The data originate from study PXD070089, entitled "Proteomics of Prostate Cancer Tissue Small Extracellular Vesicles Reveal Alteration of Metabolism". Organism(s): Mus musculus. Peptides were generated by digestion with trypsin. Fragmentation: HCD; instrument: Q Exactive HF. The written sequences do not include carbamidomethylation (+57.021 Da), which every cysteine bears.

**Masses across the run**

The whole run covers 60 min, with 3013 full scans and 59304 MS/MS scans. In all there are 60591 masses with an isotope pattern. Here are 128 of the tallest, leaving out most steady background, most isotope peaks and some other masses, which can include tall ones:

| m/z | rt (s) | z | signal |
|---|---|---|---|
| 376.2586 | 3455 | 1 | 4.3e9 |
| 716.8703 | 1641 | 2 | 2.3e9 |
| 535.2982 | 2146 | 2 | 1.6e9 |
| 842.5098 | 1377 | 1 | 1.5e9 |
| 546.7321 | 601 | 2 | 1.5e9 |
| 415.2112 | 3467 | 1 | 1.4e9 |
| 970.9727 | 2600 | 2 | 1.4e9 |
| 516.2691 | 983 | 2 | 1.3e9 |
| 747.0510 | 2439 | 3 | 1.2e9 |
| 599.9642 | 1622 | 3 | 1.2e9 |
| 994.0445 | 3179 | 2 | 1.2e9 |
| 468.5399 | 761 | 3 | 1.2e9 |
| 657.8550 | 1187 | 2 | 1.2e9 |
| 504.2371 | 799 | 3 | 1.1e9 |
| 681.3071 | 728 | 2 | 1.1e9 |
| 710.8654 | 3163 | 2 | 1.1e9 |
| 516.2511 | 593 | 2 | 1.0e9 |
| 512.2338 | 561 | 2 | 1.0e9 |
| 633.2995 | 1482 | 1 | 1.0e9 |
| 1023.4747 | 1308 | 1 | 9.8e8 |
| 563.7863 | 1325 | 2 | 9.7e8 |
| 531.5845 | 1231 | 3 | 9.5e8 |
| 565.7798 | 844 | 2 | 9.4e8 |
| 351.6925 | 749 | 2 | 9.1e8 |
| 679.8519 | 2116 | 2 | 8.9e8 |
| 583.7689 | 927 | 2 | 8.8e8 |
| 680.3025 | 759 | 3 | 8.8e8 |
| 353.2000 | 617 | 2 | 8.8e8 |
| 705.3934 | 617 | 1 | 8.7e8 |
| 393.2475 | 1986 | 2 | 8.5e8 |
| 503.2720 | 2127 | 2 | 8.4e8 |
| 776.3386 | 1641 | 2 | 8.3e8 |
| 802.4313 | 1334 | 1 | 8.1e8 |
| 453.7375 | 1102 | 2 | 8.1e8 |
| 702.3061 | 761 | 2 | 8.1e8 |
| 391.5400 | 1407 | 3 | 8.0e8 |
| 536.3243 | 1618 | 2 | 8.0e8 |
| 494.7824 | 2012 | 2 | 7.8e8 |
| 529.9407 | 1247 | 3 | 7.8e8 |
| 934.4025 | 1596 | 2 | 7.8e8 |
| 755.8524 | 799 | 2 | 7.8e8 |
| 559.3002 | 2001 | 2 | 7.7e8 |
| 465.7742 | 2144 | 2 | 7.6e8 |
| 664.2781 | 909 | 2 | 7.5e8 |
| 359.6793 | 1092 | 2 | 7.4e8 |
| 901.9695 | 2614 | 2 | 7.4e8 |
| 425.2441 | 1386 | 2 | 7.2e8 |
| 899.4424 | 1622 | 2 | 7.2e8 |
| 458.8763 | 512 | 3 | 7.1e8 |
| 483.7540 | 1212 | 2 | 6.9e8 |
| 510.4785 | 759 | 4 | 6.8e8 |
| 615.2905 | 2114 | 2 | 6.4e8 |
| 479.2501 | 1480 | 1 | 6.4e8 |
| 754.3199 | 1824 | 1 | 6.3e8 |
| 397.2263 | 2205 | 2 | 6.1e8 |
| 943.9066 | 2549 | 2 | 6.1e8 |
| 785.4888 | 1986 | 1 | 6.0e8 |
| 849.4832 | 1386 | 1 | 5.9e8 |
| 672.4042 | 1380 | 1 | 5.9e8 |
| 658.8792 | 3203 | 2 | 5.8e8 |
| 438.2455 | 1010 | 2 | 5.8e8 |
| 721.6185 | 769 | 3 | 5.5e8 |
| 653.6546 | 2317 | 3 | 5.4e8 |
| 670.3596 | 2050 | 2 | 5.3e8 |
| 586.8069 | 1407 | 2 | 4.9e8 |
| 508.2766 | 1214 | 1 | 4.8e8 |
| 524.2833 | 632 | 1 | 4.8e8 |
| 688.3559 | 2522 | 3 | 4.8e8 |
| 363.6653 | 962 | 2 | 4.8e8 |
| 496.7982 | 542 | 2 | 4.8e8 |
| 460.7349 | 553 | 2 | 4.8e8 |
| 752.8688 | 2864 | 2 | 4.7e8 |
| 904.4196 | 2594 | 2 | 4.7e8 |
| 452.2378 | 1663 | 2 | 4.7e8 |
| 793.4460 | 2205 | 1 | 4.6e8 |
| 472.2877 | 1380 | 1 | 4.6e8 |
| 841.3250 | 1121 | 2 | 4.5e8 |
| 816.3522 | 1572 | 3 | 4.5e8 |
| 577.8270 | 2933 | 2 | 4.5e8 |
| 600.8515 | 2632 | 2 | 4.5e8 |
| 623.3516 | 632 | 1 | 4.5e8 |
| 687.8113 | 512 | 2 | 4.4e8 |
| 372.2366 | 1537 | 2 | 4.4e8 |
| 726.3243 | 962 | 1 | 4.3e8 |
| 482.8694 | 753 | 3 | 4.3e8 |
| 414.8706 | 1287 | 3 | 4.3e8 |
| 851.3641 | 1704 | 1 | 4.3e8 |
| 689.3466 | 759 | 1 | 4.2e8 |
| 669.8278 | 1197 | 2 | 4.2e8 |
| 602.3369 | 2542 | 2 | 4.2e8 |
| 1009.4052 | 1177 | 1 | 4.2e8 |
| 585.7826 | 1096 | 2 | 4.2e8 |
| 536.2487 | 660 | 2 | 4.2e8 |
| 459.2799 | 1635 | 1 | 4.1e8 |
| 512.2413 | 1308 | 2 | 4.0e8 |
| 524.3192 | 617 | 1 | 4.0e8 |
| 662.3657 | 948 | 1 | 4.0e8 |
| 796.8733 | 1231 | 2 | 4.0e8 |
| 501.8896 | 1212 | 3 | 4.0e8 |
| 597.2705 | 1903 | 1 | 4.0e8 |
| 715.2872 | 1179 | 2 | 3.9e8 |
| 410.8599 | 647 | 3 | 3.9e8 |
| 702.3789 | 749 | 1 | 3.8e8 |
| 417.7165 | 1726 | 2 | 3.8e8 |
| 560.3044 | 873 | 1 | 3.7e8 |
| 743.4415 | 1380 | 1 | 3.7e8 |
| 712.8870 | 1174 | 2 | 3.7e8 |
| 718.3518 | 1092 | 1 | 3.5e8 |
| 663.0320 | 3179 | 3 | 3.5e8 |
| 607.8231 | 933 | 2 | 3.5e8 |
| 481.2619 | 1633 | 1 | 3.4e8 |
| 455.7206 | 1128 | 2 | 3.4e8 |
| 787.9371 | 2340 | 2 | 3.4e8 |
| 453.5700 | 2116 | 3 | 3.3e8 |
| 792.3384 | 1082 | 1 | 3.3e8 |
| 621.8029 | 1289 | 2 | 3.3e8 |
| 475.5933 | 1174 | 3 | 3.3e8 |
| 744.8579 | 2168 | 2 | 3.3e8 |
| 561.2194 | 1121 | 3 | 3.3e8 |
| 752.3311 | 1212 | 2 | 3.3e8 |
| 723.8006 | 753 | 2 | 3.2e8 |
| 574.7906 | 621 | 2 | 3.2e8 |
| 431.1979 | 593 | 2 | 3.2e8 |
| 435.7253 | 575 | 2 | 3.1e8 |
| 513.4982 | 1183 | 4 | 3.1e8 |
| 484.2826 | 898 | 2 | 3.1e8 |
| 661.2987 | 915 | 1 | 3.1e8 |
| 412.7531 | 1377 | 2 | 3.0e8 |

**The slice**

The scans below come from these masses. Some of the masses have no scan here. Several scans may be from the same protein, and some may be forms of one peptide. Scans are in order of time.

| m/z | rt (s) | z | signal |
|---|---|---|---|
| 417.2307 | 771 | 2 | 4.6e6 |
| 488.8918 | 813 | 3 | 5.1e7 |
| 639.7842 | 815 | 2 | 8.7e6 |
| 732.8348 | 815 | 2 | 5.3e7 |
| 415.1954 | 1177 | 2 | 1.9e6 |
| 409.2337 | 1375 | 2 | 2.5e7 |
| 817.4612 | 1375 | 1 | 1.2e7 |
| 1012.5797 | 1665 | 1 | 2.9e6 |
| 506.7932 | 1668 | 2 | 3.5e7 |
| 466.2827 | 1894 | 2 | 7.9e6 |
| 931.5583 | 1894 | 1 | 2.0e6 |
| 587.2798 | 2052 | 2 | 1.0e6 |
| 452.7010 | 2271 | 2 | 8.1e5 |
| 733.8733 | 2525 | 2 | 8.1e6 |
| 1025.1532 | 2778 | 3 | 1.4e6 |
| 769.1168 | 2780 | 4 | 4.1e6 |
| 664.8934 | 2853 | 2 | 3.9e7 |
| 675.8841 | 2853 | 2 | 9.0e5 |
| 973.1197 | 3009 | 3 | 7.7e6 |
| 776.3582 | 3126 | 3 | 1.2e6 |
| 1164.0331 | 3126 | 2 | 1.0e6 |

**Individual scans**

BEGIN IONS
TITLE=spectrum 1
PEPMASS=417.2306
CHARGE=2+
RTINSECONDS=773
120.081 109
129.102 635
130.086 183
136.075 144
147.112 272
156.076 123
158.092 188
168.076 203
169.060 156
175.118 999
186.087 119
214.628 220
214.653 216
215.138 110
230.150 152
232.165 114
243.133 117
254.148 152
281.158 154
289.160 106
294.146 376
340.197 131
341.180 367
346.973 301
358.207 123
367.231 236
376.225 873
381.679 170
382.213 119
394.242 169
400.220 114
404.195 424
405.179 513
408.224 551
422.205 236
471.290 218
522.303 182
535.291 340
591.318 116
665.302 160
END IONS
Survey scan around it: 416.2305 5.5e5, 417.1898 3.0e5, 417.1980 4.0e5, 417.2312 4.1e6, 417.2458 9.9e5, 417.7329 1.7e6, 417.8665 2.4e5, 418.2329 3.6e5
Assigned peaks: 129.102 (y(1)-18); 130.086 (y(1)-17); 147.112 (y(1)); 158.092 (a(2)); 168.076 (b(2)-18); 169.060 (b(2)-17); 186.087 (b(2)); 230.150 (y(2)-64); 281.158 (b(3)-18); 294.146 (y(2)); 358.207 (y(3)-64); 394.242 (b(4)-18); 404.195 (y(3)-18); 405.179 (y(3)-17); 408.224 (prec-18^2); 422.205 (y(3)); 471.290 (y(4)-64); 522.303 (b(5)-18); 535.291 (y(4))
Call: QGLIQM[+15.9949]K, 0.99
Source protein: Protein-glutamine gamma-glutamyltransferase 4 (Tgm4, Q8BZH1)

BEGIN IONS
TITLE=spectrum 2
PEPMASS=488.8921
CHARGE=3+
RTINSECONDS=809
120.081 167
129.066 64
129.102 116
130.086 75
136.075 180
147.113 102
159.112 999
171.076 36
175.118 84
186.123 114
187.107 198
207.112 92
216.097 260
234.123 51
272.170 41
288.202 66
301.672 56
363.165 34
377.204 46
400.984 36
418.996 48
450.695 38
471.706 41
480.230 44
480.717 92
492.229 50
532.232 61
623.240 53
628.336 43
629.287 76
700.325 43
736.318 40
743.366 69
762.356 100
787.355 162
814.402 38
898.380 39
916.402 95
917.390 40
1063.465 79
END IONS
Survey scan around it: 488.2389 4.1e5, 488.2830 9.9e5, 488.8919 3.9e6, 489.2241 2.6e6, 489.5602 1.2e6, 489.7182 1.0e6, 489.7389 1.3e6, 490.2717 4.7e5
Assigned peaks: 120.081 (F immonium); 129.102 (y(1)-18); 130.086 (y(1)-17); 147.113 (y(1)); 159.112 (a(2)); 187.107 (b(2)); 216.097 (int TN); 363.165 (int TNF); 377.204 (y(3)); 492.229 (y(4)); 532.232 (y(9)^2); 629.287 (y(5)); 700.325 (y(6)); 787.355 (y(7)); 898.380 (y(8)-18); 916.402 (y(8)); 1063.465 (y(9))
Call: SVTNFESAHDTEK, 0.99
Source protein: Protein-glutamine gamma-glutamyltransferase 4 (Tgm4, Q8BZH1)

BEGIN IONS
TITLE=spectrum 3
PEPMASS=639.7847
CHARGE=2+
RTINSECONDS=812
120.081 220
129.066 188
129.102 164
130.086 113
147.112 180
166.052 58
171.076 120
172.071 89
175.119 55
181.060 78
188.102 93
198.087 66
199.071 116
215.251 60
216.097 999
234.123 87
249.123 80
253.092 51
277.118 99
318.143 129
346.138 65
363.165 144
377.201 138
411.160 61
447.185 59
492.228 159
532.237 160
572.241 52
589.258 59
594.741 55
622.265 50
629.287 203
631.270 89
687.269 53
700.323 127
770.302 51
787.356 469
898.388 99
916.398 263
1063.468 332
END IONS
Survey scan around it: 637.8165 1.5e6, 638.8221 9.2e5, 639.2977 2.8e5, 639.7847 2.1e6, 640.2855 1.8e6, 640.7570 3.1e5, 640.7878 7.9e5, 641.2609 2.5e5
Compared with scan 2, the neutral mass is about 186.10 Da lighter. The two peak together, so the shorter may have broken off the longer in the ion source. Shared peaks include scan 2's y(3), y(4), y(5), y(6), y(7), y(8), y(9) and y(9)^2.
Assigned peaks: 120.081 (F immonium); 129.102 (y(1)-18); 130.086 (y(1)-17); 147.112 (y(1)); 188.102 (a(2)); 198.087 (b(2)-18); 199.071 (b(2)-17); 216.097 (b(2)); 249.123 (int FE-28); 253.092 (int HD); 277.118 (int FE); 346.138 (b(3)-17); 363.165 (b(3)); 377.201 (y(3)); 411.160 (int SAHD); 492.228 (y(4)); 532.237 (y(9)^2); 589.258 (y(10)^2); 629.287 (y(5)); 631.270 (prec-17^2); 700.323 (y(6)); 770.302 (b(7)-17); 787.356 (y(7)); 898.388 (y(8)-18); 916.398 (y(8)); 1063.468 (y(9))
Call: TNFESAHDTEK, 0.99
Source protein: Protein-glutamine gamma-glutamyltransferase 4 (Tgm4, Q8BZH1)

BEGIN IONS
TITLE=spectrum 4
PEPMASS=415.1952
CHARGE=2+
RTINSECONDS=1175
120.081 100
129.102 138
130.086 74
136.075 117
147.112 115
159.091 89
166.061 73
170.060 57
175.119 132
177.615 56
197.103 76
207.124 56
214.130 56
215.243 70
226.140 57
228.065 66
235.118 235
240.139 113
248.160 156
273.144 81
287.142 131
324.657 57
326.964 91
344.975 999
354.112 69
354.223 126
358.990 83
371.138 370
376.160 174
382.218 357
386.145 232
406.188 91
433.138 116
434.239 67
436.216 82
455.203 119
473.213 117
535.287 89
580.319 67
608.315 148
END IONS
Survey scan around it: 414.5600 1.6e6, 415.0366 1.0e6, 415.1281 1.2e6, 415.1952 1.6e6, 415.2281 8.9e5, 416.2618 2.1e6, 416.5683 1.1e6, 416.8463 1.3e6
Assigned peaks: 136.075 (Y immonium); 287.142 (b(5)-18^2); 324.657 (b(6)^2); 376.160 (y(3)); 406.188 (prec-18^2); 436.216 (b(4)-18); 455.203 (y(4)-18); 473.213 (y(4))
Call: QDLPHGY, 0.65; else anything else, 0.35
Source protein: Protein-glutamine gamma-glutamyltransferase 4 (Tgm4, Q8BZH1), if the peptide is right

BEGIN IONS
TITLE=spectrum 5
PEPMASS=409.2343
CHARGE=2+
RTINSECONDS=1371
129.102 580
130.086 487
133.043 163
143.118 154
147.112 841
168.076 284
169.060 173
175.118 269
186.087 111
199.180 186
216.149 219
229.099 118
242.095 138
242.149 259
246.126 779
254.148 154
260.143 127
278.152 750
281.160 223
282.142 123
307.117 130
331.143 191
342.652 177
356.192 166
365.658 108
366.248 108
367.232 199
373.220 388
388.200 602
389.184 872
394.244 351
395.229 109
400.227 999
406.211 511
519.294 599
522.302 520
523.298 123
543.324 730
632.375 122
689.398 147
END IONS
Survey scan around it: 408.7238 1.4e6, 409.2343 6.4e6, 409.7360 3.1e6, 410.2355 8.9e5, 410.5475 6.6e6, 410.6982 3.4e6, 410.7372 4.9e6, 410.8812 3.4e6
Relative to scan 1, this peptide measures about 15.99 Da lighter. Shared peaks include scan 1's b(2) and y(1). Moved by the same mass: that scan's y(2) to 278.152, y(3) to 406.211, y(4) to 519.294.
Assigned peaks: 129.102 (y(1)-18); 130.086 (y(1)-17); 147.112 (y(1)); 168.076 (b(2)-18); 169.060 (b(2)-17); 186.087 (b(2)); 242.149 (int IQ); 260.143 (y(2)-18); 278.152 (y(2)); 281.160 (b(3)-18); 282.142 (b(3)-17); 388.200 (y(3)-18); 389.184 (y(3)-17); 394.244 (b(4)-18); 395.229 (b(4)-17); 400.227 (prec-18^2); 406.211 (y(3)); 519.294 (y(4)); 522.302 (b(5)-18); 632.375 (y(5)); 689.398 (y(6))
Call: QGLIQMK, 0.99
Source protein: Protein-glutamine gamma-glutamyltransferase 4 (Tgm4, Q8BZH1)

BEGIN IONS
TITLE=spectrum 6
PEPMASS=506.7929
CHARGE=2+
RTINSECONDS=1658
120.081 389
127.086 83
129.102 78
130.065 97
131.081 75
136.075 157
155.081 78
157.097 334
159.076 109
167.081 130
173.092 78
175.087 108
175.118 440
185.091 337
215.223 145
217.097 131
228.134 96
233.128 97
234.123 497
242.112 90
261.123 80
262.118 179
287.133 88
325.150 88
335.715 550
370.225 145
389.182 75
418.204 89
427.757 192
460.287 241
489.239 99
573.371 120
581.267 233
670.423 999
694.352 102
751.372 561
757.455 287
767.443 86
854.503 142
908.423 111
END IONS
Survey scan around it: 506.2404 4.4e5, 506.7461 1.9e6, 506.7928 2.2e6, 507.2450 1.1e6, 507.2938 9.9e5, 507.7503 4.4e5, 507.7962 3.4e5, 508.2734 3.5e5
Assigned peaks: 127.086 (int GP-28); 131.081 (a(2)); 155.081 (int GP); 157.097 (int PS-28); 159.076 (b(2)); 167.081 (int PS-18); 173.092 (int TA); 175.118 (y(1)); 185.091 (int PS); 228.134 (a(3)); 242.112 (int GPS); 325.150 (b(4)-18); 335.715 (y(6)^2); 370.225 (y(7)-18^2); 427.757 (y(8)^2); 460.287 (y(4)); 573.371 (y(5)); 670.423 (y(6)); 757.455 (y(7)); 854.503 (y(8))
Call: TGPSPLTAIR, 0.99
Source protein: Protein-glutamine gamma-glutamyltransferase 4 (Tgm4, Q8BZH1)
Apparently also in the isolation window: NFGLYNER/2 at m/z 506.75, with 262.118 (b(2)); 418.204 (y(3)); 581.267 (y(4)); 694.352 (y(5)); 751.372 (y(6))

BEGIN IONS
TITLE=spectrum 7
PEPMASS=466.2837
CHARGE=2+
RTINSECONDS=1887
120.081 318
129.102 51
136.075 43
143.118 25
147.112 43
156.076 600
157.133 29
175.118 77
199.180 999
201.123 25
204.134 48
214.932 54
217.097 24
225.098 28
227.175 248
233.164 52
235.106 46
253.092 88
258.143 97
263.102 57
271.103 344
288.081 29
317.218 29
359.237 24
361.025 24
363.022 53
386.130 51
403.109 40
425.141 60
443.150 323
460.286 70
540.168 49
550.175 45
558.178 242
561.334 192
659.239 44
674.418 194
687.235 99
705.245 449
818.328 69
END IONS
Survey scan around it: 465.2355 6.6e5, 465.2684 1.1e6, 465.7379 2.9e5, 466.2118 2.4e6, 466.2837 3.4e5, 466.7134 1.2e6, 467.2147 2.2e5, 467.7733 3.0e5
Assigned peaks: 175.118 (y(1)); 258.143 (b(3)); 359.237 (y(3)); 460.286 (y(4)); 561.334 (y(5)); 674.418 (y(6))
Call: SGILTTALR, 0.90
Source protein: Protein-glutamine gamma-glutamyltransferase 4 (Tgm4, Q8BZH1)

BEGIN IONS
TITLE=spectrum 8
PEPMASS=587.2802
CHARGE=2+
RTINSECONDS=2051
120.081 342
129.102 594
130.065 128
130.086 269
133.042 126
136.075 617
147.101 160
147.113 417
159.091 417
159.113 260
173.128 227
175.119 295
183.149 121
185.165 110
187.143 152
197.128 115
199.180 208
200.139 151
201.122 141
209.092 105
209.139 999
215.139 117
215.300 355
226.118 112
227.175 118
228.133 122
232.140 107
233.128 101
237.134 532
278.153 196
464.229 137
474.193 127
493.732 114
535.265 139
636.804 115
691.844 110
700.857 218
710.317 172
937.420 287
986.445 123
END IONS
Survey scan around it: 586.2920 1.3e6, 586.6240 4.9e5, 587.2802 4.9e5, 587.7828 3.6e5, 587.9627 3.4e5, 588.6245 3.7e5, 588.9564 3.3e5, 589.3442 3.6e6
Assigned peaks: 129.102 (y(1)-18); 130.086 (y(1)-17); 147.113 (y(1)); 159.091 (W immonium); 209.139 (a(2)); 237.134 (b(2)); 278.153 (y(2)); 464.229 (y(3)); 474.193 (int WTDA); 535.265 (y(4)); 710.317 (b(6)); 937.420 (y(7))
Call: HVWTDAWMK, 0.99
Source protein: Protein-glutamine gamma-glutamyltransferase 4 (Tgm4, Q8BZH1)

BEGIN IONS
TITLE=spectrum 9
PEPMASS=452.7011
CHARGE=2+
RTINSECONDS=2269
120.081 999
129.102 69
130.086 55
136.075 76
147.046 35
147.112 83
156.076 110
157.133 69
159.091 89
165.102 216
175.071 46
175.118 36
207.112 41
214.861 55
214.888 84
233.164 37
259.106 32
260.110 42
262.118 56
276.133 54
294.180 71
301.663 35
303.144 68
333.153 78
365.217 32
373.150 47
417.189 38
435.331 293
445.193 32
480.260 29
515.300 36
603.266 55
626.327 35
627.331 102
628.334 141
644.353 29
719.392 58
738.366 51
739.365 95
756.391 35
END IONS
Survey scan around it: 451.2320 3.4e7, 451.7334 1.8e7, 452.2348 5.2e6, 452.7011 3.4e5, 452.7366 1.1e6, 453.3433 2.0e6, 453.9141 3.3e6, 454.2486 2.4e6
Assigned peaks: 120.081 (F immonium); 156.076 (y(1)); 159.091 (W immonium); 175.071 (a(2)); 303.144 (y(2)); 417.189 (y(3)); 603.266 (y(4))
Call: DSVWNFH, 0.60; else anything else, 0.40
Source protein: Protein-glutamine gamma-glutamyltransferase 4 (Tgm4, Q8BZH1) (or a close relative), if the peptide is right

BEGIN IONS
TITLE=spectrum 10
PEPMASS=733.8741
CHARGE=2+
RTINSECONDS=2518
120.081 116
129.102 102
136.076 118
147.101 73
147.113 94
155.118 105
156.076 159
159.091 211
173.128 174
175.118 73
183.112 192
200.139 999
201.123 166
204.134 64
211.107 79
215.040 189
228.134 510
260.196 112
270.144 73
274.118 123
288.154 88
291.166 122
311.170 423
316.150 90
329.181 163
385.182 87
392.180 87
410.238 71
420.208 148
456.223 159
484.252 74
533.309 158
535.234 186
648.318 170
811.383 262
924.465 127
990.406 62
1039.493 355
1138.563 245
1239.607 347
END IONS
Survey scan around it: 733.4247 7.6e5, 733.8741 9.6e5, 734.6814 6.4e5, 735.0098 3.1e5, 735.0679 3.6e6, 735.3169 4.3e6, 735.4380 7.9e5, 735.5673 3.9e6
Assigned peaks: 129.102 (y(1)-18); 136.076 (Y immonium); 147.113 (y(1)); 173.128 (int TV-28); 183.112 (int TV-18); 200.139 (a(2)); 201.123 (int TV); 204.134 (y(2)); 211.107 (b(2)-17); 228.134 (b(2)); 291.166 (y(3)); 311.170 (b(3)-18); 316.150 (y(6)-17^2); 329.181 (b(3)); 392.180 (int DIY); 410.238 (b(4)-18); 420.208 (y(4)); 535.234 (y(5)); 648.318 (y(6)); 811.383 (y(7)); 924.465 (y(8)); 1039.493 (y(9)); 1138.563 (y(10)); 1239.607 (y(11))
Call: NLTVDIYLDESGK, 0.99
Source protein: Protein-glutamine gamma-glutamyltransferase 4 (Tgm4, Q8BZH1)

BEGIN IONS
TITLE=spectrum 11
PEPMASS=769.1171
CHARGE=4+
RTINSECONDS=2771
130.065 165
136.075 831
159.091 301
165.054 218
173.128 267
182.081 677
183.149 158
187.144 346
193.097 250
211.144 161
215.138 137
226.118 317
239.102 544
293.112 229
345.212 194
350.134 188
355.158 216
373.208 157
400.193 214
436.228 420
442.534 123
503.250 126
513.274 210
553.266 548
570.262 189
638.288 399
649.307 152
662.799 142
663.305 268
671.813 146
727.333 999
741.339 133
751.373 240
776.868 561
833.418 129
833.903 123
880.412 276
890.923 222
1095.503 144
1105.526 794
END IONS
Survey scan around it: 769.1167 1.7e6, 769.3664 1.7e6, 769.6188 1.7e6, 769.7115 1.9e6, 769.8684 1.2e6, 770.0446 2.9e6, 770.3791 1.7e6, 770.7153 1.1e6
Assigned peaks: 136.075 (Y immonium); 159.091 (W immonium); 183.149 (int LP-28); 211.144 (int LP); 226.118 (int PQ); 355.158 (int PQE); 400.193 (b(3)); 436.228 (y(4)); 442.534 (b(11)^3); 513.274 (b(4)); 553.266 (y(10)^2); 570.262 (b(10)^2); 638.288 (y(6)); 663.305 (b(11)^2); 727.333 (b(12)^2); 751.373 (y(7)); 776.868 (b(13)^2); 880.412 (y(8)); 890.923 (b(15)^2); 1105.526 (y(10))
Call: RQDLPHGYDGWQVLDSTPQEISDGGFR, 0.99
Source protein: Protein-glutamine gamma-glutamyltransferase 4 (Tgm4, Q8BZH1)

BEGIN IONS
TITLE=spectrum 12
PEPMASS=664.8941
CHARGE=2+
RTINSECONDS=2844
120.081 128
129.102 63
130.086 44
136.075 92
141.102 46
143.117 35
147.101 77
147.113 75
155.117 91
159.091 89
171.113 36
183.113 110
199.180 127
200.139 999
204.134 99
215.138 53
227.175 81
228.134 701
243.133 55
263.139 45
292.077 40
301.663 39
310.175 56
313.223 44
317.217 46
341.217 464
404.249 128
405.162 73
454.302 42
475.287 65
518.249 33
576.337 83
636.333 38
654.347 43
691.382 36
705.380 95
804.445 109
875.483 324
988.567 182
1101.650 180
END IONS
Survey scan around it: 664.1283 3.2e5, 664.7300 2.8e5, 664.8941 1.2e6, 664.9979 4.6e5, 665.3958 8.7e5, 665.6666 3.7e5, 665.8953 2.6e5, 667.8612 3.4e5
Assigned peaks: 129.102 (y(1)-18); 130.086 (y(1)-17); 143.117 (int AV-28); 147.113 (y(1)); 171.113 (int AV); 199.180 (int IL-28); 200.139 (a(2)); 204.134 (y(2)); 227.175 (int IL); 228.134 (b(2)); 313.223 (a(3)); 317.217 (y(3)); 341.217 (b(3)); 404.249 (y(4)); 454.302 (b(4)); 475.287 (y(5)); 576.337 (y(6)); 705.380 (y(7)); 804.445 (y(8)); 875.483 (y(9)); 988.567 (y(10)); 1101.650 (y(11))
Call: NILIAVETASLGK, 0.50; else NILIAVETASIGK, 0.50
The I/L forms fit the peaks equally well.
Source protein: Protein-glutamine gamma-glutamyltransferase 4 (Tgm4, Q8BZH1)

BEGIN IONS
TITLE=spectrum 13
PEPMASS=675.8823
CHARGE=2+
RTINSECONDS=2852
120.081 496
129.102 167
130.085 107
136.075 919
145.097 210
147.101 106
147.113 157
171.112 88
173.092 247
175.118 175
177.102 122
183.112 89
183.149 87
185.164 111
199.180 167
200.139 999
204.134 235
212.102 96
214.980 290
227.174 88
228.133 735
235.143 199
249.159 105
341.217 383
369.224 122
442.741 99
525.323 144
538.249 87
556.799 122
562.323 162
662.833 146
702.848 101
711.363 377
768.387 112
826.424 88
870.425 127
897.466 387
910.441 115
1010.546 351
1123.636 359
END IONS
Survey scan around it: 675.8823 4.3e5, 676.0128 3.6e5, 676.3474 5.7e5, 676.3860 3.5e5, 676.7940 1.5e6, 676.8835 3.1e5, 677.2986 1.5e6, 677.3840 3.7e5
Assigned peaks: 129.102 (y(1)-18); 130.085 (y(1)-17); 145.097 (int TA-28); 147.113 (y(1)); 171.112 (int AV); 173.092 (int TA); 199.180 (int IL-28); 200.139 (a(2)); 204.134 (y(2)); 227.174 (int IL); 228.133 (b(2)); 341.217 (b(3)); 562.323 (y(11)^2); 826.424 (y(8)); 897.466 (y(9)); 1010.546 (y(10)); 1123.636 (y(11))
Call: NILIAVETASLGK with a sodium ion in place of a proton (+21.982 Da); the site is not settled, 0.45; else NILIAVETASIGK, carrying a sodium ion in place of a proton (+21.982 Da) at an undetermined site, 0.45
The I/L forms fit the peaks equally well.
Source protein: Protein-glutamine gamma-glutamyltransferase 4 (Tgm4, Q8BZH1)

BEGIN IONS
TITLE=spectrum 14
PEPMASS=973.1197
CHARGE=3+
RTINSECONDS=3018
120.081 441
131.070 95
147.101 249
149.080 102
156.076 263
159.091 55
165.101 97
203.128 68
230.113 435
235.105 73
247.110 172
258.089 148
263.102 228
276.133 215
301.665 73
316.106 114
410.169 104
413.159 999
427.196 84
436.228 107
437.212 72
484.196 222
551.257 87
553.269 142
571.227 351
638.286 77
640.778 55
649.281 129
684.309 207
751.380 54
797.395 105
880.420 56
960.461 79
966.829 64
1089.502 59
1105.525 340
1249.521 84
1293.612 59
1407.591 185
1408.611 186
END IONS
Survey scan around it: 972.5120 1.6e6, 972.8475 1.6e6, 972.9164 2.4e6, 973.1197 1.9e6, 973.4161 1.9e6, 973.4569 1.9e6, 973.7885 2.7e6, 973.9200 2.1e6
Against scan 11, the neutral mass is about 156.10 Da lighter. Shared peaks include scan 11's y(4), y(6), y(7), y(8), y(10) and y(10)^2. Shifted by that mass, divided by the ion's charge: scan 11's b(12)^2 to 649.281 (b(11)^2 here).
Assigned peaks: 120.081 (F immonium); 159.091 (W immonium); 276.133 (y(5)^2); 436.228 (y(4)); 551.257 (y(5)); 553.269 (y(10)^2); 638.286 (y(6)); 640.778 (b(11)-17^2); 649.281 (b(11)^2); 751.380 (y(7)); 880.420 (y(8)); 1105.525 (y(10)); 1293.612 (y(12)); 1408.611 (y(13))
Call: QDLPHGYDGWQVLDSTPQEISDGGFR, 0.90
Source protein: Protein-glutamine gamma-glutamyltransferase 4 (Tgm4, Q8BZH1)

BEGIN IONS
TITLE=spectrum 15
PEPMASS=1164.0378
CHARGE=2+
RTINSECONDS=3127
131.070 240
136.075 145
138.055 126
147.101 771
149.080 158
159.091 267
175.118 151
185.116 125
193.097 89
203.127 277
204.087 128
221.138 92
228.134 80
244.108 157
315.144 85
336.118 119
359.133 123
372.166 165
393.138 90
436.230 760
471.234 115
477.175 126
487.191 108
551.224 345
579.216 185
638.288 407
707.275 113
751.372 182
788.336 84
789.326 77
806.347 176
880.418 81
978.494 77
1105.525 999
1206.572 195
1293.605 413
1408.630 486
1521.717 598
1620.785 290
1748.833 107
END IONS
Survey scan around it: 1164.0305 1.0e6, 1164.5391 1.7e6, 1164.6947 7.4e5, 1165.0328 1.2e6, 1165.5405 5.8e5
Relative to scan 14, the neutral mass is about 590.28 Da lighter. Shared peaks include that scan's y(4), y(6), y(7), y(8), y(10), y(12) and y(13).
Assigned peaks: 136.075 (Y immonium); 159.091 (W immonium); 175.118 (y(1)); 193.097 (a(2)); 228.134 (int QV); 244.108 (int GW); 315.144 (int WQ); 336.118 (b(3)); 359.133 (int DGW); 372.166 (int GWQ); 393.138 (b(4)); 436.230 (y(4)); 471.234 (int GWQV); 487.191 (int DGWQ); 551.224 (a(5)); 579.216 (b(5)); 638.288 (y(6)); 707.275 (b(6)); 751.372 (y(7)); 788.336 (b(7)-18); 789.326 (b(7)-17); 806.347 (b(7)); 880.418 (y(8)); 1105.525 (y(10)); 1206.572 (y(11)); 1293.605 (y(12)); 1408.630 (y(13)); 1521.717 (y(14)); 1620.785 (y(15)); 1748.833 (y(16))
Call: GYDGWQVLDSTPQEISDGGFR, 0.99
Source protein: Protein-glutamine gamma-glutamyltransferase 4 (Tgm4, Q8BZH1)

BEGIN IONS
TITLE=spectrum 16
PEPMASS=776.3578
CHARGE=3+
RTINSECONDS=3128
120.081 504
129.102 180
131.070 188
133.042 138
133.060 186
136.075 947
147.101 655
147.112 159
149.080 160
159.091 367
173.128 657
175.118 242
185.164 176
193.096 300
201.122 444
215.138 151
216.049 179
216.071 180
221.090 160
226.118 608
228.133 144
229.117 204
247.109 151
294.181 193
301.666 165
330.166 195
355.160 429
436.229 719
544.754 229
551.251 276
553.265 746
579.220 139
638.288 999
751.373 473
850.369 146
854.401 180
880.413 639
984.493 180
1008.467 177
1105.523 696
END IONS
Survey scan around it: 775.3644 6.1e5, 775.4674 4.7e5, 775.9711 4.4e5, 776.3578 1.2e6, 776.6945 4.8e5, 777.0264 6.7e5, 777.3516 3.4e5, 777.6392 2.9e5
Same neutral mass as scan 15, at another charge and at about the same time. Shared peaks include scan 15's b(5), y(1), y(4), y(6), y(7), y(8) and y(10).
Assigned peaks: 120.081 (F immonium); 136.075 (Y immonium); 159.091 (W immonium); 173.128 (int IS-28); 175.118 (y(1)); 193.096 (a(2)); 201.122 (int IS); 221.090 (b(2)); 226.118 (int PQ); 228.133 (int QV); 229.117 (int LD); 330.166 (int EIS); 355.160 (int PQE); 436.229 (y(4)); 544.754 (y(10)-17^2); 551.251 (y(5)); 553.265 (y(10)^2); 579.220 (b(5)); 638.288 (y(6)); 751.373 (y(7)); 880.413 (y(8)); 1008.467 (y(9)); 1105.523 (y(10))
Call: GYDGWQVLDSTPQEISDGGFR, 0.99
Source protein: Protein-glutamine gamma-glutamyltransferase 4 (Tgm4, Q8BZH1)

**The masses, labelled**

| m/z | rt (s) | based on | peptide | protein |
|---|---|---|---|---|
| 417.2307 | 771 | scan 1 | QGLIQM[+15.9949]K | Tgm4 |
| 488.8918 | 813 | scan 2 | SVTNFESAHDTEK | Tgm4 |
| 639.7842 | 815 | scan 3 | TNFESAHDTEK | Tgm4 |
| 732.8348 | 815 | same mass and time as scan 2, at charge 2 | SVTNFESAHDTEK | Tgm4 |
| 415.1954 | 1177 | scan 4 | QDLPHGY (uncertain) | Tgm4, if the peptide is right |
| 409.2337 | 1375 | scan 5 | QGLIQMK | Tgm4 |
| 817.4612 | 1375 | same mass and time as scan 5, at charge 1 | QGLIQMK | Tgm4 |
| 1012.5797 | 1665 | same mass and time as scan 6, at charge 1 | TGPSPLTAIR | Tgm4 |
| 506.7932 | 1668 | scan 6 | TGPSPLTAIR | Tgm4 |
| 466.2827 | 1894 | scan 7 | SGILTTALR | Tgm4 |
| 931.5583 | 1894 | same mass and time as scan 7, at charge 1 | SGILTTALR | Tgm4 |
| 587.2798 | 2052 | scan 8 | HVWTDAWMK | Tgm4 |
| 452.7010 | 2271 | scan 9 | DSVWNFH (uncertain) | Tgm4 (or a close relative), if the peptide is right |
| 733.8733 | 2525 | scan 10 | NLTVDIYLDESGK | Tgm4 |
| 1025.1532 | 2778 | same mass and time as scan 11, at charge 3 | RQDLPHGYDGWQVLDSTPQEISDGGFR | Tgm4 |
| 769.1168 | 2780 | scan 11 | RQDLPHGYDGWQVLDSTPQEISDGGFR | Tgm4 |
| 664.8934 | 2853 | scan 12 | NILIAVETASLGK (I or L uncertain) | Tgm4 |
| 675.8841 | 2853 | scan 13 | NILIAVETASLGK, carrying a sodium ion in place of a proton (+21.982 Da) at an undetermined site (I or L uncertain) | Tgm4 |
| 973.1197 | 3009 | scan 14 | QDLPHGYDGWQVLDSTPQEISDGGFR | Tgm4 |
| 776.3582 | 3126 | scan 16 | GYDGWQVLDSTPQEISDGGFR | Tgm4 |
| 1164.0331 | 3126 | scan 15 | GYDGWQVLDSTPQEISDGGFR | Tgm4 |

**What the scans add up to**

- Scans 1, 2, 3, 5, 6, 7, 8, 10, 11, 12, 13, 14, 15 and 16: 11 peptides of Protein-glutamine gamma-glutamyltransferase 4 (Tgm4, Q8BZH1). These scans cover residues 259-267, 275-300, 314-366 and 394-406 of its 670 residues. Scans 4 and 9 may belong here too.